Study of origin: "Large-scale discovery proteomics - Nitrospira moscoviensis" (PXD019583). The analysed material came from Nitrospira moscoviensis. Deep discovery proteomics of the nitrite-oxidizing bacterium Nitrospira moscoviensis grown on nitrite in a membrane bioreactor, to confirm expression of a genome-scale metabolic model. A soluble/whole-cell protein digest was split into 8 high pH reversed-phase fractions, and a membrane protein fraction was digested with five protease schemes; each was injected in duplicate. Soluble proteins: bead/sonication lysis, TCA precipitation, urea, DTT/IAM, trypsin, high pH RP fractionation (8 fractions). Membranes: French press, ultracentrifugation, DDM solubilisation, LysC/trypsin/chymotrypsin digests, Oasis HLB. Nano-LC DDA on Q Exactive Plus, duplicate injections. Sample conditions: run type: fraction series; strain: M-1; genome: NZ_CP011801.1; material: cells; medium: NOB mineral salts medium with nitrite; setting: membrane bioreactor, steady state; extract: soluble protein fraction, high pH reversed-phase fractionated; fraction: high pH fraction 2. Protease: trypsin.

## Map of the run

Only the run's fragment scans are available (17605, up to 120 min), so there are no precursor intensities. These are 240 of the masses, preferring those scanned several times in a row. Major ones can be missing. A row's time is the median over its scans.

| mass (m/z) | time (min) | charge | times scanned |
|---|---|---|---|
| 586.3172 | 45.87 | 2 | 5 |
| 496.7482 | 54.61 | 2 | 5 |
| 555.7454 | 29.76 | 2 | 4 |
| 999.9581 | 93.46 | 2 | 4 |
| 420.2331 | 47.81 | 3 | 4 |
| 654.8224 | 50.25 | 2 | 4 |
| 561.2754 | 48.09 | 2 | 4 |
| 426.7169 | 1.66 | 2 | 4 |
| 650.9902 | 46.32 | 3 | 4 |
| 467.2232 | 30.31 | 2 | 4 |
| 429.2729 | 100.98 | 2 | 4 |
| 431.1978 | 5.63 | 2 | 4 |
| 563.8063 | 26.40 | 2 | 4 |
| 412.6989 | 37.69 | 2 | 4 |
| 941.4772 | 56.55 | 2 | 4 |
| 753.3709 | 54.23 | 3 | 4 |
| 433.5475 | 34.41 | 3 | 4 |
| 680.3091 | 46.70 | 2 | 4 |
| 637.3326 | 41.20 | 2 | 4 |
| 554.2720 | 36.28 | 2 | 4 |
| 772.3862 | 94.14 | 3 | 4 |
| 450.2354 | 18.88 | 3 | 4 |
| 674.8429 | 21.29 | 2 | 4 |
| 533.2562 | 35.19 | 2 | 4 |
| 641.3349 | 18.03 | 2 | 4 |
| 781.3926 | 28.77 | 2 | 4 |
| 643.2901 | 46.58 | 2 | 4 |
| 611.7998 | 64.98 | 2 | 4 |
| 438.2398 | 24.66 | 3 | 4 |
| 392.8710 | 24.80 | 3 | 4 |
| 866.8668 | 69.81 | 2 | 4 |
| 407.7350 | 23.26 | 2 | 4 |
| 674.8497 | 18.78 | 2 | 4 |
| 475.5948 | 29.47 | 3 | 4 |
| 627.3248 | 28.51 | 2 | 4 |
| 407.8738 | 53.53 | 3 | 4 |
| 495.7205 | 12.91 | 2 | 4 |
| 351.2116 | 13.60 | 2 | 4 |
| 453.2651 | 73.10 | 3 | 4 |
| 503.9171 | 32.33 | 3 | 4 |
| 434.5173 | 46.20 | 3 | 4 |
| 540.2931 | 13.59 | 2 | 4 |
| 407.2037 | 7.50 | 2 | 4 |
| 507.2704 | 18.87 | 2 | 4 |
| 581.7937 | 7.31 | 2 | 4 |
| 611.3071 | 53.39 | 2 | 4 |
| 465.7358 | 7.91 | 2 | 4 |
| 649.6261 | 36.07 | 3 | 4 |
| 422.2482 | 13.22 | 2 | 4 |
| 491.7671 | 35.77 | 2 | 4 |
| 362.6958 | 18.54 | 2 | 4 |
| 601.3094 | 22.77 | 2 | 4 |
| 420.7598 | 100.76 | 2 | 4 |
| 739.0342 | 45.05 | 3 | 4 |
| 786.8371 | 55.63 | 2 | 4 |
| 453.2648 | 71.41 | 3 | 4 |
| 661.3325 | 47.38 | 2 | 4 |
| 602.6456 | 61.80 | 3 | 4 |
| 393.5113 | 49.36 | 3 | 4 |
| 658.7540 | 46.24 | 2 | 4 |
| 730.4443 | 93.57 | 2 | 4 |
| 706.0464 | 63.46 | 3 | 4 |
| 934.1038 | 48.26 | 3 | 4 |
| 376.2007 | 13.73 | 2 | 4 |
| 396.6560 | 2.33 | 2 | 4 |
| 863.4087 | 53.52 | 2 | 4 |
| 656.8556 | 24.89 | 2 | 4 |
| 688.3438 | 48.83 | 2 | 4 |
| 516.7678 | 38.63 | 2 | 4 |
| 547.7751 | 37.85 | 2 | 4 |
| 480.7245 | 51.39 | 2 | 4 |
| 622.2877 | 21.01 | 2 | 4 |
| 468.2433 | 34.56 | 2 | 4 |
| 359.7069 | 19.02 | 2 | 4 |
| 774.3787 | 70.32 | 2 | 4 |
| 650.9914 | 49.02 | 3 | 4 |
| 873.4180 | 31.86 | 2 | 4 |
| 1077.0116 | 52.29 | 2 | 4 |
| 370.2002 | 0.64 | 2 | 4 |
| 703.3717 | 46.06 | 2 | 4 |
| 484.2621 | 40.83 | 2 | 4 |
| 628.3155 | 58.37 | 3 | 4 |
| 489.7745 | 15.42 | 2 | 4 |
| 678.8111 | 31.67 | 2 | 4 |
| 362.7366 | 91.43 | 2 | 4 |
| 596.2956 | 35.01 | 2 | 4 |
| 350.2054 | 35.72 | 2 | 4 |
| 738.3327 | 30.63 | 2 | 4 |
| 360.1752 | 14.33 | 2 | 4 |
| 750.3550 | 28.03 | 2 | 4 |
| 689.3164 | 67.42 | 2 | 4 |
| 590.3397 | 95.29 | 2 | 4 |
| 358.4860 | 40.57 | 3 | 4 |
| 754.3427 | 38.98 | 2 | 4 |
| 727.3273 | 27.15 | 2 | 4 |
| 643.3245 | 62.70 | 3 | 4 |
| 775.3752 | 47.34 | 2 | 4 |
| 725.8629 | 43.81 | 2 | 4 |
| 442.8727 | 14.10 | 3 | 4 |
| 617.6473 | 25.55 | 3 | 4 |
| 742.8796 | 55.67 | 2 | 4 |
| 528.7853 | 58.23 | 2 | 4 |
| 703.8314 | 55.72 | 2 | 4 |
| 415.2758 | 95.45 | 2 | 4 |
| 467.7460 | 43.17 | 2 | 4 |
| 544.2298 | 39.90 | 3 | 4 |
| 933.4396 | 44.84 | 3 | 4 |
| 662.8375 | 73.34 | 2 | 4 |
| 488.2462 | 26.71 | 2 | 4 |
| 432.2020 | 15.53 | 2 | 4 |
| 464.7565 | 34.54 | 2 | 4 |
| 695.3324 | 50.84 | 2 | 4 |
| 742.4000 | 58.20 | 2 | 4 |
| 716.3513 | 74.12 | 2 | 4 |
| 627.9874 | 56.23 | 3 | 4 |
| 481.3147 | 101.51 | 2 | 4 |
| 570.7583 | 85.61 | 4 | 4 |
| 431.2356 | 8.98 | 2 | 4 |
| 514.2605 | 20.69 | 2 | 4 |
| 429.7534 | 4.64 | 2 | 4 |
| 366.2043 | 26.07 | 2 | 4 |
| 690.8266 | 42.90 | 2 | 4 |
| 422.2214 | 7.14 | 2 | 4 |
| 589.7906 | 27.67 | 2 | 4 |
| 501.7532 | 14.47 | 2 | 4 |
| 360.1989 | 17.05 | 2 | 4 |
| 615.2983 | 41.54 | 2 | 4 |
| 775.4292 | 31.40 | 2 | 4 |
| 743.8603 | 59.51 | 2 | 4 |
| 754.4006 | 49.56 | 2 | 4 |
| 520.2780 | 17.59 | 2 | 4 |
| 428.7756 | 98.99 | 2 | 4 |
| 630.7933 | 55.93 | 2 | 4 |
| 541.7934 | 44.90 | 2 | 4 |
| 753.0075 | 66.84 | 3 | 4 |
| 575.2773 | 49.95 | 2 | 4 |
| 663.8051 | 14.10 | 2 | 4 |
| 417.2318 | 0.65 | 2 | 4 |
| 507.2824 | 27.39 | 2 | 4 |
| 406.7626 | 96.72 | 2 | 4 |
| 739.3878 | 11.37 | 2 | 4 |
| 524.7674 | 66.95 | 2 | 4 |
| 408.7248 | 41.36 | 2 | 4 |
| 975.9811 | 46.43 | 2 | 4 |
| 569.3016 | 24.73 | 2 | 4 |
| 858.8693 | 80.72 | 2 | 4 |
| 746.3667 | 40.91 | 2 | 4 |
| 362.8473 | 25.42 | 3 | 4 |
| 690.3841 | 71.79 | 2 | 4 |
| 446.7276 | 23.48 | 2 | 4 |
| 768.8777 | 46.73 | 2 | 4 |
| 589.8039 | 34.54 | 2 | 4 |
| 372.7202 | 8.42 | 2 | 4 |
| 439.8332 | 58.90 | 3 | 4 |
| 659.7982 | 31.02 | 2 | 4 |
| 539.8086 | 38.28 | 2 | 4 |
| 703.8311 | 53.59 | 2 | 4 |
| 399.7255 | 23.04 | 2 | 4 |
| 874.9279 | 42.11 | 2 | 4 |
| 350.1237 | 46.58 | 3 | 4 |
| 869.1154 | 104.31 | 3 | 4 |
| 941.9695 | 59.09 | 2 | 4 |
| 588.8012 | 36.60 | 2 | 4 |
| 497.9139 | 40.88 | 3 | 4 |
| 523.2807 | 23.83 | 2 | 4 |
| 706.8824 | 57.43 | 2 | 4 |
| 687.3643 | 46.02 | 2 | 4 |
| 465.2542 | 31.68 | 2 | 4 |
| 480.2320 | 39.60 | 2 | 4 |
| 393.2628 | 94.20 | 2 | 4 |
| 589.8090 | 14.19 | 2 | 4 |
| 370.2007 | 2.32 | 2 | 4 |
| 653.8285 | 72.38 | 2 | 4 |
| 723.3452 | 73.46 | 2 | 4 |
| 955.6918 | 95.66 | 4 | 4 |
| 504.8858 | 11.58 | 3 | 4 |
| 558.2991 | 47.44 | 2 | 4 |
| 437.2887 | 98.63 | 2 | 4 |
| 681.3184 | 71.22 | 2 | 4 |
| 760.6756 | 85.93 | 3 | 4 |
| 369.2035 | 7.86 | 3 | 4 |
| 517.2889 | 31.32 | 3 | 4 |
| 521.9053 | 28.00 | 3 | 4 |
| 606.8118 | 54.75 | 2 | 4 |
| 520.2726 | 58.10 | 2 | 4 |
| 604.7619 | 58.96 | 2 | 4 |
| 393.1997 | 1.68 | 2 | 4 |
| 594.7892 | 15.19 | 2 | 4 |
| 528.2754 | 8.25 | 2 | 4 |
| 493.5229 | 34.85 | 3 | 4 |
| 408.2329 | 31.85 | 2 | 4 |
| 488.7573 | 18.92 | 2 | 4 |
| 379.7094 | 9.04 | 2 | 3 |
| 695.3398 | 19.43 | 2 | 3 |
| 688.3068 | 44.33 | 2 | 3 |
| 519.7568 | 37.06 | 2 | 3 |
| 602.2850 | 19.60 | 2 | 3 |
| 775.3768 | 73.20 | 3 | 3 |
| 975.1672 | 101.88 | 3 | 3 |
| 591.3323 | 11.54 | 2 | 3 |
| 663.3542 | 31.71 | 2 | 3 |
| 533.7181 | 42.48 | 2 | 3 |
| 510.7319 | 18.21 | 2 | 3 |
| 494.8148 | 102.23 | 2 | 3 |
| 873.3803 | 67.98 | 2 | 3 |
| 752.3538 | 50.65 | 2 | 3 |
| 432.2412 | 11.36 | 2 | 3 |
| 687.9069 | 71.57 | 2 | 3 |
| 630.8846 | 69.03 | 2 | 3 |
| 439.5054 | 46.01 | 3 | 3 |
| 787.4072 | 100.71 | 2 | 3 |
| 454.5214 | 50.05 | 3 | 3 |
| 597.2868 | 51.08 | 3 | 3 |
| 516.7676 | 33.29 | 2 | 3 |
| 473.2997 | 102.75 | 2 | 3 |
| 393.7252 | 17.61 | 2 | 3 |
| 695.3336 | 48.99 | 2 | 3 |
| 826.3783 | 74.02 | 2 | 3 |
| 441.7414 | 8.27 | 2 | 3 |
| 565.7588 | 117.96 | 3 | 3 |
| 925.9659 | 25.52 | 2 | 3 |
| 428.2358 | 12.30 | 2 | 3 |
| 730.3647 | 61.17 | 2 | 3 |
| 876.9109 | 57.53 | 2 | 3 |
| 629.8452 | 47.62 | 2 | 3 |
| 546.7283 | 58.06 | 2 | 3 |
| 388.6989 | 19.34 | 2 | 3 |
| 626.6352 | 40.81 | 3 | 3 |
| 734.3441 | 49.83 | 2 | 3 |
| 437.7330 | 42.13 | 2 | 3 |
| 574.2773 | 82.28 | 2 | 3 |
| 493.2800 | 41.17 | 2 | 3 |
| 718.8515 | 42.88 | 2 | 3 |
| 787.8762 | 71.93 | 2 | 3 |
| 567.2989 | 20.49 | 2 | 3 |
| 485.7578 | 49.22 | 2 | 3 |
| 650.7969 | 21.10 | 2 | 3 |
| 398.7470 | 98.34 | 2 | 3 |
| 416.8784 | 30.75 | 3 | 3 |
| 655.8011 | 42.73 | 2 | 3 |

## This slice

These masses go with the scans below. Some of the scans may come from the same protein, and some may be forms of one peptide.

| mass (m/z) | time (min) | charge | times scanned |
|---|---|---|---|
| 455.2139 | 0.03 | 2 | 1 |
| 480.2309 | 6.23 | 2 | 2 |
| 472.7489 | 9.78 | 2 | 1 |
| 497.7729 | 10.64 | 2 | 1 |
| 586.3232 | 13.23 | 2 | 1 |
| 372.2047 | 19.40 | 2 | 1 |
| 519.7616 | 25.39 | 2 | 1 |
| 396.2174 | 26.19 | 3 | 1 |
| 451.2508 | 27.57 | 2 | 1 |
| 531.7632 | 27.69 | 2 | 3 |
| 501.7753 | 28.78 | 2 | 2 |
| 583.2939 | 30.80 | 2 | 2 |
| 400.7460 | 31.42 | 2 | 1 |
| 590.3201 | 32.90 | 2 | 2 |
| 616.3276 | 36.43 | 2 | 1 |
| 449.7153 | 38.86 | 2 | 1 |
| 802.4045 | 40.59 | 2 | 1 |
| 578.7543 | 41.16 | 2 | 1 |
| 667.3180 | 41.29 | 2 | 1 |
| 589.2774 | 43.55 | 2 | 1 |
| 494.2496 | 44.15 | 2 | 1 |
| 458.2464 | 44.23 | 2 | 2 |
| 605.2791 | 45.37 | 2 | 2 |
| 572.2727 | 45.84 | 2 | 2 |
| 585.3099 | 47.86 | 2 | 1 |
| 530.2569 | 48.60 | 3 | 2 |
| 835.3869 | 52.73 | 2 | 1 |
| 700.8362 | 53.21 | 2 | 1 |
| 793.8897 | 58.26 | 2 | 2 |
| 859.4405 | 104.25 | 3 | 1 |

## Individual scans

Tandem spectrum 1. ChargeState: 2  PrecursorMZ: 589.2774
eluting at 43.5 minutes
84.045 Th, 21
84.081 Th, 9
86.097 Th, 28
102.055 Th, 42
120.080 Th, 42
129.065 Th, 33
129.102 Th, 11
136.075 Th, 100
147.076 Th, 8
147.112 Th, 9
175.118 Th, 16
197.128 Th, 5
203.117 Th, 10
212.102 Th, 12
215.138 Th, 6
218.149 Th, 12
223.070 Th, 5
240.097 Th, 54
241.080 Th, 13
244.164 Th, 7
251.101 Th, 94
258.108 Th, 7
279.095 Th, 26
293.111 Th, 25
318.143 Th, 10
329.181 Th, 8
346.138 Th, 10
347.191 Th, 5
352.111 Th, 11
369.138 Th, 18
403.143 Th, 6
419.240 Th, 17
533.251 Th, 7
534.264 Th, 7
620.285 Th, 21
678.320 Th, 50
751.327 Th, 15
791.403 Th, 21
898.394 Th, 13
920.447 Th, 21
Interpretation: EQELGSDLMR
Reliability: secure, 99%
Assignments: imm E-H2O at 84.045, imm L/I at 86.097, a1+ at 102.055, y1+ at 175.118, b2-H2O+ at 240.097, b2-NH3+ at 241.080, b2+ at 258.108, b3-H2O+ at 369.138, y3+ at 419.240, y4+ at 534.264, y6+ at 678.320, y7+ at 791.403, y8+ at 920.447
Likely interfering peptide: DYFMSGEEAK, 2+, precursor 588.75. Ions: y1+ at 147.112, y2+ at 218.149, b2+ at 279.095, y3+ at 347.191, y5+ at 533.251, y6+ at 620.285, y7+ at 751.327, y8+ at 898.394

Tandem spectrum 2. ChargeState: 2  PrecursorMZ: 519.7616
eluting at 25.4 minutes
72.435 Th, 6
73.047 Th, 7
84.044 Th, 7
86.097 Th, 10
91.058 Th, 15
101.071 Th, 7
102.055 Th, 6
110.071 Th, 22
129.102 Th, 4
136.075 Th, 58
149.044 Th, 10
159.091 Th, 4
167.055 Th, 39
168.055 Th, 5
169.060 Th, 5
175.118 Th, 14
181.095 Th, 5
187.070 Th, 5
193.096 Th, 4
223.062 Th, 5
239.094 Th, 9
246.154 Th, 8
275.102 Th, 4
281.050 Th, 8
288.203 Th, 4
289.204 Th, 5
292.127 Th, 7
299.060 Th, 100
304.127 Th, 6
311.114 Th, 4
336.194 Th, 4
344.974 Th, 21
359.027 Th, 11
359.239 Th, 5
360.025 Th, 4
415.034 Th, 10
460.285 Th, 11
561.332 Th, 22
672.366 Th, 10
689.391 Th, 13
Interpretation: EGYQTTLAR
Reliability: secure, 99%
Assignments: imm E-H2O at 84.044, imm L/I at 86.097, imm Q at 101.071, a1+ at 102.055, imm Y at 136.075, b2-H2O+ at 169.060, y1+ at 175.118, b2+ at 187.070, y2+ at 246.154, y6-H2O++ at 336.194, y3+ at 359.239, y4+ at 460.285, y5+ at 561.332, y6-NH3+ at 672.366, y6+ at 689.391

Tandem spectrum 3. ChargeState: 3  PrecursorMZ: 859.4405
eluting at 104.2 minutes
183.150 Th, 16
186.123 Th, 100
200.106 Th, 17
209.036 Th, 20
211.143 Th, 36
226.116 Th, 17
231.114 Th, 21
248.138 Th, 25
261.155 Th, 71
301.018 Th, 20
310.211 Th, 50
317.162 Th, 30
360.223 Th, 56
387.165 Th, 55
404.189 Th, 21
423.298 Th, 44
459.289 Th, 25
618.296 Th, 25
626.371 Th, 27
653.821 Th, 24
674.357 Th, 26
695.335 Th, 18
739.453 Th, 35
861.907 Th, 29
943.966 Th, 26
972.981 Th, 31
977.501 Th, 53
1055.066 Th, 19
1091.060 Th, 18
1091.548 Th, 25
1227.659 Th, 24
Interpretation: no confident match

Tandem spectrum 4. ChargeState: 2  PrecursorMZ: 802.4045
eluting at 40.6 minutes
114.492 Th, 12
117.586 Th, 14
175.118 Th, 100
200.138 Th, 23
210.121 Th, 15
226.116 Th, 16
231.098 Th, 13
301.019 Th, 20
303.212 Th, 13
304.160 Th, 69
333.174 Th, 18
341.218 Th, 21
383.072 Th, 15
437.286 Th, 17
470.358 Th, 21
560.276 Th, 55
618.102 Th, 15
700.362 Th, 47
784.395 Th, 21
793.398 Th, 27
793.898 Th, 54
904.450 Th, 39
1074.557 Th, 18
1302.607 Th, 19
Interpretation: QVLYREDGLPEER
Reliability: probable, 90%
Assignments: y1+ at 175.118, a2+ at 200.138, b2-H2O+ at 210.121, y2+ at 304.160, b3+ at 341.218, y6+ at 700.362, precursor-H2O++ at 793.398, precursor-NH3++ at 793.898, b7+ at 904.450, b9+ at 1074.557

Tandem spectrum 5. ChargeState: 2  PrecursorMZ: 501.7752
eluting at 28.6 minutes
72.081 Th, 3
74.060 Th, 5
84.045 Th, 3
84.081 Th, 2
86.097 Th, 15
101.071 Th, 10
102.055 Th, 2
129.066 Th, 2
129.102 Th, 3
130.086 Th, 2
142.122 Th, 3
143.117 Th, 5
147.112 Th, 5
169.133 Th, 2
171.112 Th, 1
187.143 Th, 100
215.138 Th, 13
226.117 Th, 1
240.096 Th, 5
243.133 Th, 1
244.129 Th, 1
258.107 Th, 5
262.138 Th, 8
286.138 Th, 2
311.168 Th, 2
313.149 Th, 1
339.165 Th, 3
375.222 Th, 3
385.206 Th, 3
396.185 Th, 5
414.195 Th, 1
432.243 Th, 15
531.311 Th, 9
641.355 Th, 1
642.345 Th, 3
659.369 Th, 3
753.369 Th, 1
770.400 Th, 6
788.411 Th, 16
Interpretation: TIEQVGLDK
Reliability: secure, 99%
Assignments: imm V at 72.081, a1+ at 74.060, imm E-H2O at 84.045, imm K-NH3 at 84.081, imm L/I at 86.097, imm Q at 101.071, imm E at 102.055, y1-H2O+ at 129.102, y1-NH3+ at 130.086, GL-CO internal at 143.117, y1+ at 147.112, GL internal at 171.112, a2+ at 187.143, b2+ at 215.138, EQ-H2O internal at 240.096, IE internal at 243.133, y2-H2O+ at 244.129, EQ internal at 258.107, y2+ at 262.138, GLD internal at 286.138, y3+ at 375.222, VGLD internal at 385.206, EQVG internal at 414.195, y4+ at 432.243, y5+ at 531.311, y6-H2O+ at 641.355, y6-NH3+ at 642.345, y6+ at 659.369, y7-H2O+ at 770.400, y7+ at 788.411

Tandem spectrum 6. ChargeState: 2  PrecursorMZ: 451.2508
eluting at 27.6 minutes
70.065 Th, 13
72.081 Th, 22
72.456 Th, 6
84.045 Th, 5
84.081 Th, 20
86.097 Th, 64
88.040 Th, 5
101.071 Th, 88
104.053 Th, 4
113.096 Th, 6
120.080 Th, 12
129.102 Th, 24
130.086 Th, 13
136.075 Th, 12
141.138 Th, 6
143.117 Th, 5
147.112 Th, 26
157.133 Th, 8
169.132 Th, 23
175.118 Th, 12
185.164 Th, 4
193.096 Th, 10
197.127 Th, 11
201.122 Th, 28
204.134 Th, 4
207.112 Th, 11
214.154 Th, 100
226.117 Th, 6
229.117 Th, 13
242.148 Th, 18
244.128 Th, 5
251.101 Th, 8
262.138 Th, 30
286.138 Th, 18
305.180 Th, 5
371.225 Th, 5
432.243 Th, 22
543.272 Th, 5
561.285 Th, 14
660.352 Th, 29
Interpretation: QIAEEIAK
Reliability: favoured, 70%
Assignments: imm E-H2O at 84.045, imm K-NH3 at 84.081, imm L/I at 86.097, a1+ at 101.071, y1-H2O+ at 129.102, y1-NH3+ at 130.086, y1+ at 147.112, y2-NH3+ at 201.122, a2+ at 214.154, b2+ at 242.148, y6+ at 660.352

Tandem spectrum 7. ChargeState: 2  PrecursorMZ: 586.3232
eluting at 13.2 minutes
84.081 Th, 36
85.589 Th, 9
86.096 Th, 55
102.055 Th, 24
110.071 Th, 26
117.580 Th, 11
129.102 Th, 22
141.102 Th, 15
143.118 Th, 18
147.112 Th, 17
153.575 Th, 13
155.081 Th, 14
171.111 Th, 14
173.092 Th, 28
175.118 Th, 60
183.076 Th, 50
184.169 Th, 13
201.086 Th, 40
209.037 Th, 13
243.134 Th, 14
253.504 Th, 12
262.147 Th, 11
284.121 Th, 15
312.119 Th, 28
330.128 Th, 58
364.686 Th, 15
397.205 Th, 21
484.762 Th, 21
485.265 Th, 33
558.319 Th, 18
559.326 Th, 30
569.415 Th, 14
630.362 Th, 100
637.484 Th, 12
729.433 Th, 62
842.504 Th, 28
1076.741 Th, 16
Interpretation: EAEIVAQAGRK
Reliability: secure, 99%
Assignments: imm K-NH3 at 84.081, imm L/I at 86.096, a1+ at 102.055, y1-H2O+ at 129.102, VA-CO internal at 143.118, y1+ at 147.112, VA internal at 171.111, a2+ at 173.092, b2-H2O+ at 183.076, b2+ at 201.086, EI internal at 243.134, b3-H2O+ at 312.119, b3+ at 330.128, y5+ at 559.326, y6+ at 630.362, y7+ at 729.433

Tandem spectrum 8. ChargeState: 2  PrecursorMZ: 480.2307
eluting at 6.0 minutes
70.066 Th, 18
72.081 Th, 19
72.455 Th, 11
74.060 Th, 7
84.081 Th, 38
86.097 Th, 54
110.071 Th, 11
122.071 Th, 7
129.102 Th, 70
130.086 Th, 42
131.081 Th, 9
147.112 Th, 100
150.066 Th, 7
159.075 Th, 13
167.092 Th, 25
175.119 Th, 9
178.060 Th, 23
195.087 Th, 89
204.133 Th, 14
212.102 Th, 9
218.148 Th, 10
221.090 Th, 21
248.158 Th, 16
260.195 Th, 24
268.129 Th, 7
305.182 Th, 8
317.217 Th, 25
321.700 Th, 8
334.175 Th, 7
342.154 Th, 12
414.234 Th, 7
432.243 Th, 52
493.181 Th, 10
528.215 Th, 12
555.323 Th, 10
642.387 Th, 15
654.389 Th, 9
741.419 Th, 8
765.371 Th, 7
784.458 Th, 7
Interpretation: GHFADPSTK
Reliability: secure, 99%
Assignments: imm P at 70.066, imm T at 74.060, imm K-NH3 at 84.081, imm H at 110.071, y1-H2O+ at 129.102, y1-NH3+ at 130.086, y1+ at 147.112, a2+ at 167.092, b2+ at 195.087, y2+ at 248.158, b3+ at 342.154, y4-H2O+ at 414.234, y4+ at 432.243, b5+ at 528.215, y7+ at 765.371

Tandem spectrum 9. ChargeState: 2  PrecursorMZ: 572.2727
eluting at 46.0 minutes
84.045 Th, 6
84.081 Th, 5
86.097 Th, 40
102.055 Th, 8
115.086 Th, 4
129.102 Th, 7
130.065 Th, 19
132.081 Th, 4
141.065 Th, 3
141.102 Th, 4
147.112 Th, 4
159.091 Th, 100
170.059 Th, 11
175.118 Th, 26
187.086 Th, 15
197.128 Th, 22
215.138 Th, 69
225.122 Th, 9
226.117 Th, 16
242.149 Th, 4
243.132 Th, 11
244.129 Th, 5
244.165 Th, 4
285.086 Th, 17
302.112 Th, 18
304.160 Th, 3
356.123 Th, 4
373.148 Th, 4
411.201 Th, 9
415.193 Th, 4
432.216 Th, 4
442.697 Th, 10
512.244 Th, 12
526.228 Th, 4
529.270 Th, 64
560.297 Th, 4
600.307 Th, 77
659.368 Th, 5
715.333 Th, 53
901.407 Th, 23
Interpretation: ELWDAPQER
Reliability: secure, 99%
Assignments: imm E-H2O at 84.045, imm L/I at 86.097, a1+ at 102.055, imm W at 159.091, y1+ at 175.118, a2+ at 215.138, b2-H2O+ at 225.122, PQ internal at 226.117, b2+ at 243.132, WD internal at 302.112, y2+ at 304.160, WDA internal at 373.148, b3-H2O+ at 411.201, y3-NH3+ at 415.193, y3+ at 432.216, y7-NH3++ at 442.697, y4-NH3+ at 512.244, b4-H2O+ at 526.228, y4+ at 529.270, y5+ at 600.307, y6+ at 715.333, y7+ at 901.407

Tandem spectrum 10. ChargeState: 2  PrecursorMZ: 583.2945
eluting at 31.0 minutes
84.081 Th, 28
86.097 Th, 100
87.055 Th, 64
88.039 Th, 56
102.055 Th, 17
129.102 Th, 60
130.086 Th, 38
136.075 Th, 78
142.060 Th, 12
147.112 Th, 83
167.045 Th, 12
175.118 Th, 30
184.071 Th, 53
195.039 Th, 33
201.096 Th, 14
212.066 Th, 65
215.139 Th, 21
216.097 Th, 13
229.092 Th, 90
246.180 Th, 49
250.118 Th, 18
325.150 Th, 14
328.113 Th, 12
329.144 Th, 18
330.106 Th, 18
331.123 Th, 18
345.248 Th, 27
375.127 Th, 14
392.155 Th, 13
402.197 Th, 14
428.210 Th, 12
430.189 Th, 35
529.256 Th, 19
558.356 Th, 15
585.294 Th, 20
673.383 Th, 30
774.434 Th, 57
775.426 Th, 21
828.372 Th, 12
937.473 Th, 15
Interpretation: NNYTDNVVVK
Reliability: secure, 99%
Assignments: imm K-NH3 at 84.081, a1+ at 87.055, imm D at 88.039, y1-H2O+ at 129.102, y1-NH3+ at 130.086, imm Y at 136.075, y1+ at 147.112, a2+ at 201.096, b2-NH3+ at 212.066, b2+ at 229.092, y2+ at 246.180, DNV internal at 329.144, TDN internal at 331.123, y3+ at 345.248, b3-NH3+ at 375.127, b3+ at 392.155, DNVV internal at 428.210, TDNV internal at 430.189, y5+ at 558.356, y6+ at 673.383, y7+ at 774.434

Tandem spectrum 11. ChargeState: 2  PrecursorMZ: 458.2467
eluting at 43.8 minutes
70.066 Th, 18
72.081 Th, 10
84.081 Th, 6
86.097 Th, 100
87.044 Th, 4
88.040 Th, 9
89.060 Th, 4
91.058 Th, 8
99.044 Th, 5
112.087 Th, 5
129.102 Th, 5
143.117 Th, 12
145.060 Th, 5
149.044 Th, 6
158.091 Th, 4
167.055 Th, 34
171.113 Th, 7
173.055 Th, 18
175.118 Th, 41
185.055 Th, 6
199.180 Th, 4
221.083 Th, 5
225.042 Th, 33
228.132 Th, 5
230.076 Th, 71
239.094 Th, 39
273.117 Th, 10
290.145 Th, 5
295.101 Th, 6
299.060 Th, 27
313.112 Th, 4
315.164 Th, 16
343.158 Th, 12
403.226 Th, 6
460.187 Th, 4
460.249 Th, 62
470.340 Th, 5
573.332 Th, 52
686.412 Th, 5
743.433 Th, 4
Interpretation: DGGLIGIDR
Reliability: secure, 99%
Assignments: imm L/I at 86.097, a1+ at 88.040, imm R-NH3 at 112.087, GL-CO internal at 143.117, a2+ at 145.060, y1-NH3+ at 158.091, GL internal at 171.113, b2+ at 173.055, y1+ at 175.118, GGL internal at 228.132, b3+ at 230.076, y2-NH3+ at 273.117, y2+ at 290.145, a4+ at 315.164, b4+ at 343.158, y3+ at 403.226, y4+ at 460.249, y5+ at 573.332, y6+ at 686.412, y7+ at 743.433

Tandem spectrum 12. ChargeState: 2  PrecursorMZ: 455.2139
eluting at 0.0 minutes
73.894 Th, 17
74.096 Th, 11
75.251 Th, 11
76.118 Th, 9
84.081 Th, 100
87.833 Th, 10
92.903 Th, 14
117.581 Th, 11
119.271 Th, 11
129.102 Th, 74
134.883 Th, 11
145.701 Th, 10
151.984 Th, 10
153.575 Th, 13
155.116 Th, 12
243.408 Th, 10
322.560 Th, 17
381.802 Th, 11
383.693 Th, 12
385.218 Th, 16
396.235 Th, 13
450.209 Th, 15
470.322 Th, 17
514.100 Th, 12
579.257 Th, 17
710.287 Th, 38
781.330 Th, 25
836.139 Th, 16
Interpretation: KAMESGMR
Reliability: secure, 99%
Assignments: imm K-NH3 at 84.081, y4+ at 450.209, y5+ at 579.257, y6+ at 710.287, y7+ at 781.330

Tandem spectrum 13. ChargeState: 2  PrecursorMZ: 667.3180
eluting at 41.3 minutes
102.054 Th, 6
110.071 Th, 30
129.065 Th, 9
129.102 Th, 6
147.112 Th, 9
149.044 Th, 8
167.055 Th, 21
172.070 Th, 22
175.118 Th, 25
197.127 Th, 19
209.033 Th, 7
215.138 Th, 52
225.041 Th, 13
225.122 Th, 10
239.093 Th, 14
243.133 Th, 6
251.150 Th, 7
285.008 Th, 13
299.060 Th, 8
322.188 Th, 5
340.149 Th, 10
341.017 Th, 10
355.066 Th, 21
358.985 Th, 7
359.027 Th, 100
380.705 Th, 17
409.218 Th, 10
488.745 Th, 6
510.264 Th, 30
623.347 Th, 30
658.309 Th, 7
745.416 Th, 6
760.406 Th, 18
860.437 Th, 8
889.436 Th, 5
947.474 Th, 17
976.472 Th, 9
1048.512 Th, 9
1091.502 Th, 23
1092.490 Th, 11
Interpretation: EIDSEHLTSFR
Reliability: secure, 99%
Assignments: a1+ at 102.054, imm H at 110.071, y1+ at 175.118, a2+ at 215.138, b2-H2O+ at 225.122, b2+ at 243.133, HL internal at 251.150, y2+ at 322.188, b3-H2O+ at 340.149, y6++ at 380.705, y3+ at 409.218, y8++ at 488.745, y4+ at 510.264, y5+ at 623.347, precursor-H2O++ at 658.309, y6+ at 760.406, y7+ at 889.436, y8+ at 976.472, y9+ at 1091.502

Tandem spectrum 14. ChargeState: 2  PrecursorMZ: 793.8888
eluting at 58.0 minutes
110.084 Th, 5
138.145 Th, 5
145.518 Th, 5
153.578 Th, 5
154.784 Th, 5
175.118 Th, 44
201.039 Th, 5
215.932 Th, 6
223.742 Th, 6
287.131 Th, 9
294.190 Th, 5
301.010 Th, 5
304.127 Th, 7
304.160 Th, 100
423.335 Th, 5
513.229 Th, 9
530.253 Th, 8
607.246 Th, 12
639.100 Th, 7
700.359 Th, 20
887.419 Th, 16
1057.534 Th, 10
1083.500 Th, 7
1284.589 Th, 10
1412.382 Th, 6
Relative to scan 4, this peptide measures about 17.03 Da lighter. Shared peaks include scan 4's y1+, y2+ and y6+. Shifted by that mass: that scan's b7+ to 887.419, b9+ to 1057.534.
Interpretation: (-17.03)-QVLYREDGLPEER
Reliability: probable, 90%
Assignments: y1+ at 175.118, y2-NH3+ at 287.131, y2+ at 304.160, y4-NH3+ at 513.229, y4+ at 530.253, y6+ at 700.359, b7+ at 887.419, b9+ at 1057.534, y9-NH3+ at 1083.500

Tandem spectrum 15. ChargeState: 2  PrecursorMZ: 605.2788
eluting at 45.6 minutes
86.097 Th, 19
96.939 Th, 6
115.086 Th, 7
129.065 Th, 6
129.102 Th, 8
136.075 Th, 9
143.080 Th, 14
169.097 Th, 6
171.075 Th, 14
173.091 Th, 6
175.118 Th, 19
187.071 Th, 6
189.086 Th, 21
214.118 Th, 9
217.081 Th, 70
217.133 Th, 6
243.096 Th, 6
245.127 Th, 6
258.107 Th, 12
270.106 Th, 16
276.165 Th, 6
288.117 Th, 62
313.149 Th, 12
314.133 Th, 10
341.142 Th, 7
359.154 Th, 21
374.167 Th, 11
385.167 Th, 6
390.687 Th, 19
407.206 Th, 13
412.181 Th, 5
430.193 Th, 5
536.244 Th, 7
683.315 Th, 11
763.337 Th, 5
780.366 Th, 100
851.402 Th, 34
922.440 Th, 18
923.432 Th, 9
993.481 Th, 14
Interpretation: TDAAAPFEMTR
Reliability: secure, 99%
Assignments: AA-CO internal at 115.086, AA internal at 143.080, AP internal at 169.097, y1+ at 175.118, DA internal at 187.071, a2+ at 189.086, AAA internal at 214.118, b2+ at 217.081, PF-CO internal at 217.133, PF internal at 245.127, DAA internal at 258.107, b3-H2O+ at 270.106, y2+ at 276.165, b3+ at 288.117, b4-H2O+ at 341.142, b4+ at 359.154, PFE internal at 374.167, y6++ at 390.687, y3+ at 407.206, b5-H2O+ at 412.181, b5+ at 430.193, y4+ at 536.244, y5+ at 683.315, y6-NH3+ at 763.337, y6+ at 780.366, y7+ at 851.402, y8+ at 922.440, y9+ at 993.481

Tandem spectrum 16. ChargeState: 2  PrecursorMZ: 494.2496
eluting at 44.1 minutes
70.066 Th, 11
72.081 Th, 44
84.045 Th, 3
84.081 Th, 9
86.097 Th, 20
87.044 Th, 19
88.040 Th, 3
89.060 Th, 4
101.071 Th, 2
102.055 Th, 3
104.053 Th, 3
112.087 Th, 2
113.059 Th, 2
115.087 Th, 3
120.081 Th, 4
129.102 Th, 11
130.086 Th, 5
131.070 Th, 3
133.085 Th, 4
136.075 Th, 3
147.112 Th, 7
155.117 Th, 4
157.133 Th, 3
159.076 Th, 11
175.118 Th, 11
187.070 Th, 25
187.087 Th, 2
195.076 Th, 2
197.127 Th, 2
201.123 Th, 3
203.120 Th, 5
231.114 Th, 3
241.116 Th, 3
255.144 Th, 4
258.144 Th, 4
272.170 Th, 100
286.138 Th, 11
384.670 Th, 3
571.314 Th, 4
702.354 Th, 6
Interpretation: DAVMALDPR
Reliability: probable, 95%
Assignments: imm P at 70.066, imm V at 72.081, imm L/I at 86.097, a1+ at 88.040, imm M at 104.053, imm R-NH3 at 112.087, a2+ at 159.076, y1+ at 175.118, b2+ at 187.070, VM-CO internal at 203.120, VM internal at 231.114, y2-NH3+ at 255.144, a3+ at 258.144, y2+ at 272.170, b3+ at 286.138, y5+ at 571.314, y6+ at 702.354

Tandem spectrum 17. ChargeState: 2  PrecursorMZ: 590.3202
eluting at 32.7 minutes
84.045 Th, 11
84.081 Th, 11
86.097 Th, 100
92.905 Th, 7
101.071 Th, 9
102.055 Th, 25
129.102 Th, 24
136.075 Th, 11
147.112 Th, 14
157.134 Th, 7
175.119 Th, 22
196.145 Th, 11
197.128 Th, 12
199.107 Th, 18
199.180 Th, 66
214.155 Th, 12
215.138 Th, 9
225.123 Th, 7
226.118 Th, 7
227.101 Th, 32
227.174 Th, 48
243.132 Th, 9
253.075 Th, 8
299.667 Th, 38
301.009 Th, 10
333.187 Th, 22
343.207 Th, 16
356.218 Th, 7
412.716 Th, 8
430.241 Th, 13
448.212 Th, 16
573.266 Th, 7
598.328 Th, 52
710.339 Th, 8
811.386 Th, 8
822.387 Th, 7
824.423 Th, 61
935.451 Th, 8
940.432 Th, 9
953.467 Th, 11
Interpretation: LLEPEPASPAR
Reliability: secure, 99%
Assignments: imm E-H2O at 84.045, imm L/I at 86.097, imm E at 102.055, y1+ at 175.119, EP-CO internal at 199.107, a2+ at 199.180, LE-CO internal at 215.138, LE-H2O internal at 225.123, EP internal at 227.101, b2+ at 227.174, LE internal at 243.132, y6++ at 299.667, y3+ at 343.207, b3+ at 356.218, y8++ at 412.716, y4+ at 430.241, y6+ at 598.328, y7-NH3+ at 710.339, y8+ at 824.423, y9-H2O+ at 935.451, y9+ at 953.467

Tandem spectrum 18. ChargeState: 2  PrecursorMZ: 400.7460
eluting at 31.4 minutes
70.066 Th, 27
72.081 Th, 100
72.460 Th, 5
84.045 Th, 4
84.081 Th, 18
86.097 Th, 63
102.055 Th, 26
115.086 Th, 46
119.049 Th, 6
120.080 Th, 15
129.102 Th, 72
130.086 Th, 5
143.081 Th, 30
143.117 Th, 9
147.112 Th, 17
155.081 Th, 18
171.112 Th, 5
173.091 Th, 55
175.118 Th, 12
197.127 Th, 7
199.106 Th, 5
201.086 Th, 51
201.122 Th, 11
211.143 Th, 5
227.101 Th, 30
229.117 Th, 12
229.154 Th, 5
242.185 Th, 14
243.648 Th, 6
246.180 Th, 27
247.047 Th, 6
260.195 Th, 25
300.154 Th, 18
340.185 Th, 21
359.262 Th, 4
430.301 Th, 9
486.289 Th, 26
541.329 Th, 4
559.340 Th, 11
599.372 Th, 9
Interpretation: AAVEALKV
Reliability: secure, 99%
Assignments: imm V at 72.081, imm E-H2O at 84.045, imm K-NH3 at 84.081, imm L/I at 86.097, imm E at 102.055, a2+ at 115.086, b2+ at 143.081, y2-NH3+ at 229.154, y2+ at 246.180, AVE internal at 300.154, y3+ at 359.262, y4+ at 430.301, y5-H2O+ at 541.329, y5+ at 559.340

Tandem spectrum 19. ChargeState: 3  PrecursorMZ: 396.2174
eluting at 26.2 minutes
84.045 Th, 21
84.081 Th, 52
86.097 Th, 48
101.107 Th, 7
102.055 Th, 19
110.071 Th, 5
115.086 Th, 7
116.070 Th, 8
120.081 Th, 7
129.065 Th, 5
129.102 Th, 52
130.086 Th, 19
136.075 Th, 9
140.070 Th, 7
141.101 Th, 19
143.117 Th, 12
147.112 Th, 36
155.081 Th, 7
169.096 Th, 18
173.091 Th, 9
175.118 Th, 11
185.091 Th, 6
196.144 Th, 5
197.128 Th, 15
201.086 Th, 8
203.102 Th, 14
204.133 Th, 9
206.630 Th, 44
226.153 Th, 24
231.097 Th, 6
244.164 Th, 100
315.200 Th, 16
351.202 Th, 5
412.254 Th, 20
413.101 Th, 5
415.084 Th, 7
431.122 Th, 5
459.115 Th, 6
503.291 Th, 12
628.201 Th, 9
Interpretation: QIAEEIAKER
Reliability: uncertain, 60%
Runners-up: TTM(+15.99)FKMIIGK at M+1 (outside chance, 5%)
More than one sequence is compatible with the scan.
Assignments, taking the likeliest candidate: imm E-H2O at 84.045, imm K-NH3 at 84.081, imm L/I at 86.097, imm K at 101.107, imm E at 102.055, y1+ at 175.118, y4+ at 503.291

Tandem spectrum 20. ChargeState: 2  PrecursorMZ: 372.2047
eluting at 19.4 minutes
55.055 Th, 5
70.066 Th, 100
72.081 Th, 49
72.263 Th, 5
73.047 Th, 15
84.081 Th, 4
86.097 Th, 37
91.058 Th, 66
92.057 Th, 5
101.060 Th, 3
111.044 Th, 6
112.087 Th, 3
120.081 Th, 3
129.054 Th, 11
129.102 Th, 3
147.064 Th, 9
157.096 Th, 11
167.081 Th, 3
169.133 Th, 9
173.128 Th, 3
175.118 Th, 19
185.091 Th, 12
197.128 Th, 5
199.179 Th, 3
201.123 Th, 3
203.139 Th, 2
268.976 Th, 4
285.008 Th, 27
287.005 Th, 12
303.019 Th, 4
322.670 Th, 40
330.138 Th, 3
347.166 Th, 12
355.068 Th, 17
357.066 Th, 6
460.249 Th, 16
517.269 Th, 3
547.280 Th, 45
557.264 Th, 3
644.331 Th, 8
Interpretation: VPSLGDR
Reliability: secure, 99%
Assignments: imm P at 70.066, imm V at 72.081, imm L/I at 86.097, imm R-NH3 at 112.087, PS-CO internal at 157.096, PS-H2O internal at 167.081, a2+ at 169.133, SL-CO internal at 173.128, y1+ at 175.118, PS internal at 185.091, b2+ at 197.128, SL internal at 201.123, y6++ at 322.670, y3-NH3+ at 330.138, y3+ at 347.166, y4+ at 460.249, y5+ at 547.280, y6+ at 644.331

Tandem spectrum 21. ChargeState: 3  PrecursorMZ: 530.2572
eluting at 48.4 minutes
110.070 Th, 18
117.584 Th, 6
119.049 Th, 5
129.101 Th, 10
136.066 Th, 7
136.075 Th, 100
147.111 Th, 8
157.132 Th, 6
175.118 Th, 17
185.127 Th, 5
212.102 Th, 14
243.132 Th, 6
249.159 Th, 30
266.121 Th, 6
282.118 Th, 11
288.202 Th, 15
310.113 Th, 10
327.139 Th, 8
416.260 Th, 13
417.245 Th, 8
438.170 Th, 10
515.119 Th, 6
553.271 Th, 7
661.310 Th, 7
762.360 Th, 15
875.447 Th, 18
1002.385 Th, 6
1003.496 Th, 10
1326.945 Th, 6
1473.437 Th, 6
Interpretation: YLN(+0.98)GHQLTEDEIR
Reliability: probable, 90%
Assignments: imm H at 110.070, imm Y at 136.075, y1+ at 175.118, EI internal at 243.132, a2+ at 249.159, HQ internal at 266.121, y2+ at 288.202, N(+0.98)GH internal at 310.113, y3+ at 417.245, N(+0.98)GHQ internal at 438.170, y5+ at 661.310, y6+ at 762.360, y7+ at 875.447, y8+ at 1003.496

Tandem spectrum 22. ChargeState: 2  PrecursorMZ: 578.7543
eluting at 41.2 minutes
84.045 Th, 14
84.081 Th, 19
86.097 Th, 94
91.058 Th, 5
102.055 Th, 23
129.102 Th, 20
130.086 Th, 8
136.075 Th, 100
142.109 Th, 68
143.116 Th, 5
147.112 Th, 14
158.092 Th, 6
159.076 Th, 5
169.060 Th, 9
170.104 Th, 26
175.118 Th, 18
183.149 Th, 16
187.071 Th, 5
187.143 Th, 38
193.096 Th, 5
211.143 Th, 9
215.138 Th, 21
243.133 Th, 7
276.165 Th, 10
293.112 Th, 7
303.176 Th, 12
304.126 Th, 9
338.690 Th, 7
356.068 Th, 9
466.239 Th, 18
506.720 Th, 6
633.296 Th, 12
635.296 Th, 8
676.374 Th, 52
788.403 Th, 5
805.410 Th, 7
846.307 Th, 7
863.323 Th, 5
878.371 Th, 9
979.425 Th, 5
Interpretation: no confident match

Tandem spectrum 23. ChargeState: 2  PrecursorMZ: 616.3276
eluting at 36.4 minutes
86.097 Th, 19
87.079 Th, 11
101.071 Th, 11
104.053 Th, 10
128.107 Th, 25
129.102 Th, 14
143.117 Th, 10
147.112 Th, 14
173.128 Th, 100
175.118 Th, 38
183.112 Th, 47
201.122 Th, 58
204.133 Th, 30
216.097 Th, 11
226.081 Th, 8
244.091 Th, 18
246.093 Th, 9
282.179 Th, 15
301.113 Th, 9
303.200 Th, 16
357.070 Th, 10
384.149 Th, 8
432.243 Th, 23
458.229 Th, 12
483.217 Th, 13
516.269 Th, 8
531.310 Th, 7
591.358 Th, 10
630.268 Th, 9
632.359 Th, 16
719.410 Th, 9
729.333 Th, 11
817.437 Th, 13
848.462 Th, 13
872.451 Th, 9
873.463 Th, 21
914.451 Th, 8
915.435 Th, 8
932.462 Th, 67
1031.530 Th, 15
Interpretation: VTVN(+0.98)GQTVEVGK
Reliability: secure, 99%
Assignments: imm Q at 101.071, y1-H2O+ at 129.102, y1+ at 147.112, a2+ at 173.128, b2-H2O+ at 183.112, b2+ at 201.122, y2+ at 204.133, b3-H2O+ at 282.179, N(+0.98)GQ internal at 301.113, y3+ at 303.200, y4+ at 432.243, y10++ at 516.269, y5+ at 531.310, y6+ at 632.359, y8+ at 817.437, y9-H2O+ at 914.451, y9-NH3+ at 915.435, y9+ at 932.462, y10+ at 1031.530

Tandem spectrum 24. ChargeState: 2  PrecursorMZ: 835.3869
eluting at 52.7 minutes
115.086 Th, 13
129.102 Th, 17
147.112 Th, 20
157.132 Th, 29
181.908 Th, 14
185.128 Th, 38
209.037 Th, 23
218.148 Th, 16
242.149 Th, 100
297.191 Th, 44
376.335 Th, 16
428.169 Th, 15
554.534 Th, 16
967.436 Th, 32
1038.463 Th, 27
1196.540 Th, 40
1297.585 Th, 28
Interpretation: LAGMTGTADTEAGEFAK
Reliability: secure, 99%
Assignments: y1-H2O+ at 129.102, y1+ at 147.112, a2+ at 157.132, b2+ at 185.128, y2+ at 218.148, b3+ at 242.149, y9+ at 967.436, y10+ at 1038.463, y12+ at 1196.540, y13+ at 1297.585

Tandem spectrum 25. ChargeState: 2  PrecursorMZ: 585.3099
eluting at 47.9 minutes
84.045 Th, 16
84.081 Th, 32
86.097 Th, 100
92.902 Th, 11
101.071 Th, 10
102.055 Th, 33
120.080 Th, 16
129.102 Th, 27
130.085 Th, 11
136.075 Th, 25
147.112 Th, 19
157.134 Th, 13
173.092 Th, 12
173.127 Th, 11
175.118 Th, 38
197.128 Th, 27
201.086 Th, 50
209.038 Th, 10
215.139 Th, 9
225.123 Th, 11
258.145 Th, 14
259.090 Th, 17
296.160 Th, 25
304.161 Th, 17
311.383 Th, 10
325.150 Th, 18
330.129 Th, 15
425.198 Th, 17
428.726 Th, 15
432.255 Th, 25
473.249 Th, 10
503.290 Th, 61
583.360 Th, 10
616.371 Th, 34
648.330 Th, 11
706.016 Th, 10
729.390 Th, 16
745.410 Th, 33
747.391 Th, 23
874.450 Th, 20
Interpretation: (-17.03)-QIAEEIAKER
Reliability: secure, 99%
Assignments: a1+ at 84.045, imm K-NH3 at 84.081, imm L/I at 86.097, imm Q at 101.071, imm E at 102.055, AE-CO internal at 173.092, y1+ at 175.118, a2+ at 197.128, AE internal at 201.086, b2+ at 225.123, KE internal at 258.145, EE internal at 259.090, b3+ at 296.160, y2+ at 304.161, AEE internal at 330.129, b4+ at 425.198, y7-H2O++ at 428.726, y3+ at 432.255, y8++ at 473.249, y4+ at 503.290, y5+ at 616.371, y6+ at 745.410, y7+ at 874.450

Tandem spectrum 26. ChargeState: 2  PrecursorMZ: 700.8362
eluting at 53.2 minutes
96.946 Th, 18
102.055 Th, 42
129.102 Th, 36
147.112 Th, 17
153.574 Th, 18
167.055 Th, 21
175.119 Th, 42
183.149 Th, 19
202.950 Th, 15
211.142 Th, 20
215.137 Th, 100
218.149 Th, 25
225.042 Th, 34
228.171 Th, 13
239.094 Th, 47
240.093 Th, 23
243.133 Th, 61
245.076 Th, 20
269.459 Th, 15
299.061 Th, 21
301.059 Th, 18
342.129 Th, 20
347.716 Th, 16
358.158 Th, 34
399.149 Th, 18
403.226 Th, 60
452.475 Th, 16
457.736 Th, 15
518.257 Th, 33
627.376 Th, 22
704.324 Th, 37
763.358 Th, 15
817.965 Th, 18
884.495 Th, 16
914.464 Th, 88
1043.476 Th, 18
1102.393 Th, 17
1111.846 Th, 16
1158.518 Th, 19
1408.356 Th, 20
Interpretation: LEDEPLWDGQAK
Reliability: secure, 99%
Assignments: imm E at 102.055, y1-H2O+ at 129.102, y1+ at 147.112, PL-CO internal at 183.149, PL internal at 211.142, a2+ at 215.137, y2+ at 218.149, b2+ at 243.133, ED internal at 245.076, DEP internal at 342.129, b3+ at 358.158, y4+ at 403.226, y8++ at 457.736, y5+ at 518.257, y6+ at 704.324, y8+ at 914.464, y10+ at 1158.518

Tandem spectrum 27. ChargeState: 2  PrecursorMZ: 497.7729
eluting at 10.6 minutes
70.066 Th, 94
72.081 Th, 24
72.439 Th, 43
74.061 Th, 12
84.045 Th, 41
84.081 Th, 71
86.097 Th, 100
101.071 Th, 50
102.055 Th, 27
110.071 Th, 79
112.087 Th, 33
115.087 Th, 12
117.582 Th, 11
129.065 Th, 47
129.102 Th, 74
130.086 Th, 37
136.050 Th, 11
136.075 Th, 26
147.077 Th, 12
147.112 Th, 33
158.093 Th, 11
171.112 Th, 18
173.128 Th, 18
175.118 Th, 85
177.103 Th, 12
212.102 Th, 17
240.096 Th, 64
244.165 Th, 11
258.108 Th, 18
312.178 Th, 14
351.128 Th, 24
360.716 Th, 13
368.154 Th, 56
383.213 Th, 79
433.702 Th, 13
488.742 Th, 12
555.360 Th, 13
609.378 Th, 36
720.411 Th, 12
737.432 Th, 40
Interpretation: EQQLIAHR
Reliability: secure, 99%
Assignments: imm E-H2O at 84.045, imm L/I at 86.097, imm Q at 101.071, a1+ at 102.055, imm H at 110.071, imm R-NH3 at 112.087, y1-NH3+ at 158.093, y1+ at 175.118, b2-H2O+ at 240.096, b2+ at 258.108, y2+ at 312.178, y6-NH3++ at 360.716, b3-H2O+ at 368.154, y3+ at 383.213, y5+ at 609.378, y6-NH3+ at 720.411, y6+ at 737.432

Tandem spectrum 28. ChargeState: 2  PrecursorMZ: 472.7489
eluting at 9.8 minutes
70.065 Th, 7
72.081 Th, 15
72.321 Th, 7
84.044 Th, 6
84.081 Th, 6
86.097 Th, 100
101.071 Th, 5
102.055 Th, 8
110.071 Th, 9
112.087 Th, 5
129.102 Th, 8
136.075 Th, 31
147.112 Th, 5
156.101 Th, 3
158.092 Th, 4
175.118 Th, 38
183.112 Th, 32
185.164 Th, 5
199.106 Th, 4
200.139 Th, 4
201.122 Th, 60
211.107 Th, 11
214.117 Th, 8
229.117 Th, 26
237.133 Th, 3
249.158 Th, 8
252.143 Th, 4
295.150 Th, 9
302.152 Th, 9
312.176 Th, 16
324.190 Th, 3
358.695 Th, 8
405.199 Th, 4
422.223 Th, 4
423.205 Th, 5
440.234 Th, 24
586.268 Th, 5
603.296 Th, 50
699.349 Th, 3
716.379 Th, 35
Interpretation: EVIYQHR
Reliability: secure, 99%
Assignments: imm V at 72.081, imm E-H2O at 84.044, imm L/I at 86.097, imm Q at 101.071, a1+ at 102.055, imm H at 110.071, imm R-NH3 at 112.087, imm Y at 136.075, y1-NH3+ at 158.092, y1+ at 175.118, a2+ at 201.122, b2-H2O+ at 211.107, b2+ at 229.117, y2-NH3+ at 295.150, y4++ at 302.152, y2+ at 312.176, b3-H2O+ at 324.190, y5++ at 358.695, y3-H2O+ at 422.223, y3-NH3+ at 423.205, y3+ at 440.234, y4-NH3+ at 586.268, y4+ at 603.296, y5-NH3+ at 699.349, y5+ at 716.379

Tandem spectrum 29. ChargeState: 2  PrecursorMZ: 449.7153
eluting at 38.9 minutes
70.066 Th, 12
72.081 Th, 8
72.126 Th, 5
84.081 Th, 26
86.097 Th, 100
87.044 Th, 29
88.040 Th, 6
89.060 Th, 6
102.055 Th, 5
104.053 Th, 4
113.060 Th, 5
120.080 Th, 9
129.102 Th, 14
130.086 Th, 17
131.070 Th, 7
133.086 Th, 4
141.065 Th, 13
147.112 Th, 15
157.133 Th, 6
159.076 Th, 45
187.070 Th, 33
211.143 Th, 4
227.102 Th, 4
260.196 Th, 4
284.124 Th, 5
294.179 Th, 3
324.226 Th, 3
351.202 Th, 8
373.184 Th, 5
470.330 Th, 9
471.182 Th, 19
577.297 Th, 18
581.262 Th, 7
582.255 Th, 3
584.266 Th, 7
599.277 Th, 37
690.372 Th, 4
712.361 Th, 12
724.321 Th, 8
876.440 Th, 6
Interpretation: GEDVFFGK
Reliability: outside chance, 30%
Assignments: imm V at 72.081, imm K-NH3 at 84.081, imm D at 88.040, imm E at 102.055, imm F at 120.080, y1-H2O+ at 129.102, y1-NH3+ at 130.086, y1+ at 147.112, a2+ at 159.076, b2+ at 187.070, y3+ at 351.202, y6+ at 712.361

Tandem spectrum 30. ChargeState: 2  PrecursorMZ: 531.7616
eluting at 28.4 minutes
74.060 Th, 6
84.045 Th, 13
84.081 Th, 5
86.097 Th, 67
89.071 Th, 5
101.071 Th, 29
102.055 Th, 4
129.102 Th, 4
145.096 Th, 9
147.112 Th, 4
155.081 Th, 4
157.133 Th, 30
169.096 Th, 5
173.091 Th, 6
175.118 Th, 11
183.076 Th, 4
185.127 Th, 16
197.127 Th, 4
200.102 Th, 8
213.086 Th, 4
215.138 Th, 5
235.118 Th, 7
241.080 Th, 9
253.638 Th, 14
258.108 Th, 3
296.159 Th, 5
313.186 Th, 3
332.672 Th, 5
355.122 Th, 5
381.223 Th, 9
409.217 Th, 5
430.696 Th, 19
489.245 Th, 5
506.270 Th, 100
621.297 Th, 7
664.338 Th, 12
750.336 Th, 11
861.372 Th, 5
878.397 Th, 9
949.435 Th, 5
Interpretation: LAQEDPSFR
Reliability: secure, 99%
Assignments: imm E-H2O at 84.045, imm L/I at 86.097, imm Q at 101.071, imm E at 102.055, a2+ at 157.133, y1+ at 175.118, b2+ at 185.127, AQ internal at 200.102, DP internal at 213.086, y4++ at 253.638, QE internal at 258.108, b3-NH3+ at 296.159, b3+ at 313.186, y3+ at 409.217, y7-H2O++ at 430.696, y4-NH3+ at 489.245, y4+ at 506.270, y5+ at 621.297, y6+ at 750.336, y7-NH3+ at 861.372, y7+ at 878.397, y8+ at 949.435

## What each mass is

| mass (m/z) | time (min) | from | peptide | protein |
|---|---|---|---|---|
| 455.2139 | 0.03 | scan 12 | KAMESGMR | rpsK |
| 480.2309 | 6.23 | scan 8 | GHFADPSTK | Light-independent protochlorophyllide reductase subunit B-like C-terminal domain-containing protein (A0A0K2G763) |
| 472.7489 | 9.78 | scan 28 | EVIYQHR | secA |
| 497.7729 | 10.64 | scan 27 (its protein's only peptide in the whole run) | EQQLIAHR | rfbF (rests on one peptide) |
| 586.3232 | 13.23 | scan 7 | EAEIVAQAGRK | secA |
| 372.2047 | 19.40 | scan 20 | VPSLGDR | Alternative thymidylate synthase-like protein (A0A0K2GJU8) |
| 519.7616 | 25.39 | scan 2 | EGYQTTLAR | phoP |
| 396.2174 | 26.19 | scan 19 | QIAEEIAKER (uncertain) | Light-independent protochlorophyllide reductase subunit B-like C-terminal domain-containing protein (A0A0K2G763), if the peptide is right |
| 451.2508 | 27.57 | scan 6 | QIAEEIAK (uncertain) | Light-independent protochlorophyllide reductase subunit B-like C-terminal domain-containing protein (A0A0K2G763), if the peptide is right |
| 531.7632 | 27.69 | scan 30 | LAQEDPSFR | fusA |
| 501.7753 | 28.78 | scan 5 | TIEQVGLDK | bfrA |
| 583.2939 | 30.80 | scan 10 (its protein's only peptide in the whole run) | NNYTDNVVVK | Tll0287-like domain-containing protein (A0A0K2G9E0) (rests on one peptide) |
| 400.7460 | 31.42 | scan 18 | AAVEALKV | hisA |
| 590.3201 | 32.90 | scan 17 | LLEPEPASPAR | phoP |
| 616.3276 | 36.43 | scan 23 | VTVN(+0.98)GQTVEVGK | ecfE |
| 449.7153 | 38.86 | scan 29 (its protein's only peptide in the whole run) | GEDVFFGK (only a guess) | Cytochrome C (A0A0K2GE90), if the peptide is right (rests on one peptide) |
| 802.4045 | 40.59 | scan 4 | QVLYREDGLPEER | secA |
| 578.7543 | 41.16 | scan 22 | not assigned | - |
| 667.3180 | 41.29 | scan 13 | EIDSEHLTSFR | Light-independent protochlorophyllide reductase subunit B-like C-terminal domain-containing protein (A0A0K2G763) |
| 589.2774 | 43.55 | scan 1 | EQELGSDLMR | secA |
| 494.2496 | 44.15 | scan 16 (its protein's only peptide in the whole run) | DAVMALDPR | Citrate transporter-like domain-containing protein (A0A0K2GD10) (rests on one peptide) |
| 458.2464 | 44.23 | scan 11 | DGGLIGIDR | moaA |
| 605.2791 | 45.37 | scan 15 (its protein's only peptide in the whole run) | TDAAAPFEMTR | Light-independent protochlorophyllide reductase subunit B-like C-terminal domain-containing protein (A0A0K2G743) (rests on one peptide) |
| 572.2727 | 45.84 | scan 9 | ELWDAPQER | Light-independent protochlorophyllide reductase subunit B-like C-terminal domain-containing protein (A0A0K2G763) |
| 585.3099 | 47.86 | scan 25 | (-17.03)-QIAEEIAKER | Light-independent protochlorophyllide reductase subunit B-like C-terminal domain-containing protein (A0A0K2G763) |
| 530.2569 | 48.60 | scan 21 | YLN(+0.98)GHQLTEDEIR | fusA |
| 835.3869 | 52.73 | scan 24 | LAGMTGTADTEAGEFAK | secA |
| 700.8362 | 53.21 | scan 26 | LEDEPLWDGQAK | Alternative thymidylate synthase-like protein (A0A0K2GJU8) |
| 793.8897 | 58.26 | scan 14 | (-17.03)-QVLYREDGLPEER | secA |
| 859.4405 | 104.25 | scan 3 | not assigned | - |

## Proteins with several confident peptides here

- Scans 1, 4, 7, 14, 24 and 28: 5 peptides of Protein translocase subunit SecA (secA, A0A0K2G7Q5). These scans cover residues 388-404, 488-498, 526-538, 666-672 and 762-771 of its 907 residues.
- Scans 2 and 17: 2 peptides of Alkaline phosphatase synthesis transcriptional regulatory protein PhoP (phoP, A0A0K2GJF5). These scans cover residues 29-37 and 229-239 of its 240 residues.
- Scans 8, 9, 13 and 25: 4 peptides of Light-independent protochlorophyllide reductase subunit B-like C-terminal domain-containing protein (NITMOv2_0362, A0A0K2G763). These scans cover residues 108-117, 196-204, 241-251 and 300-308 of its 333 residues. Scans 6 and 19 may belong here too.
- Scans 20 and 26: 2 peptides of Alternative thymidylate synthase-like protein (NITMOv2_4862, A0A0K2GJU8). These scans cover residues 84-95 and 475-481 of its 495 residues.
- Scans 21 and 30: 2 peptides of Elongation factor G (fusA, A0A0K2G9I2). These scans cover residues 230-242 and 430-438 of its 693 residues.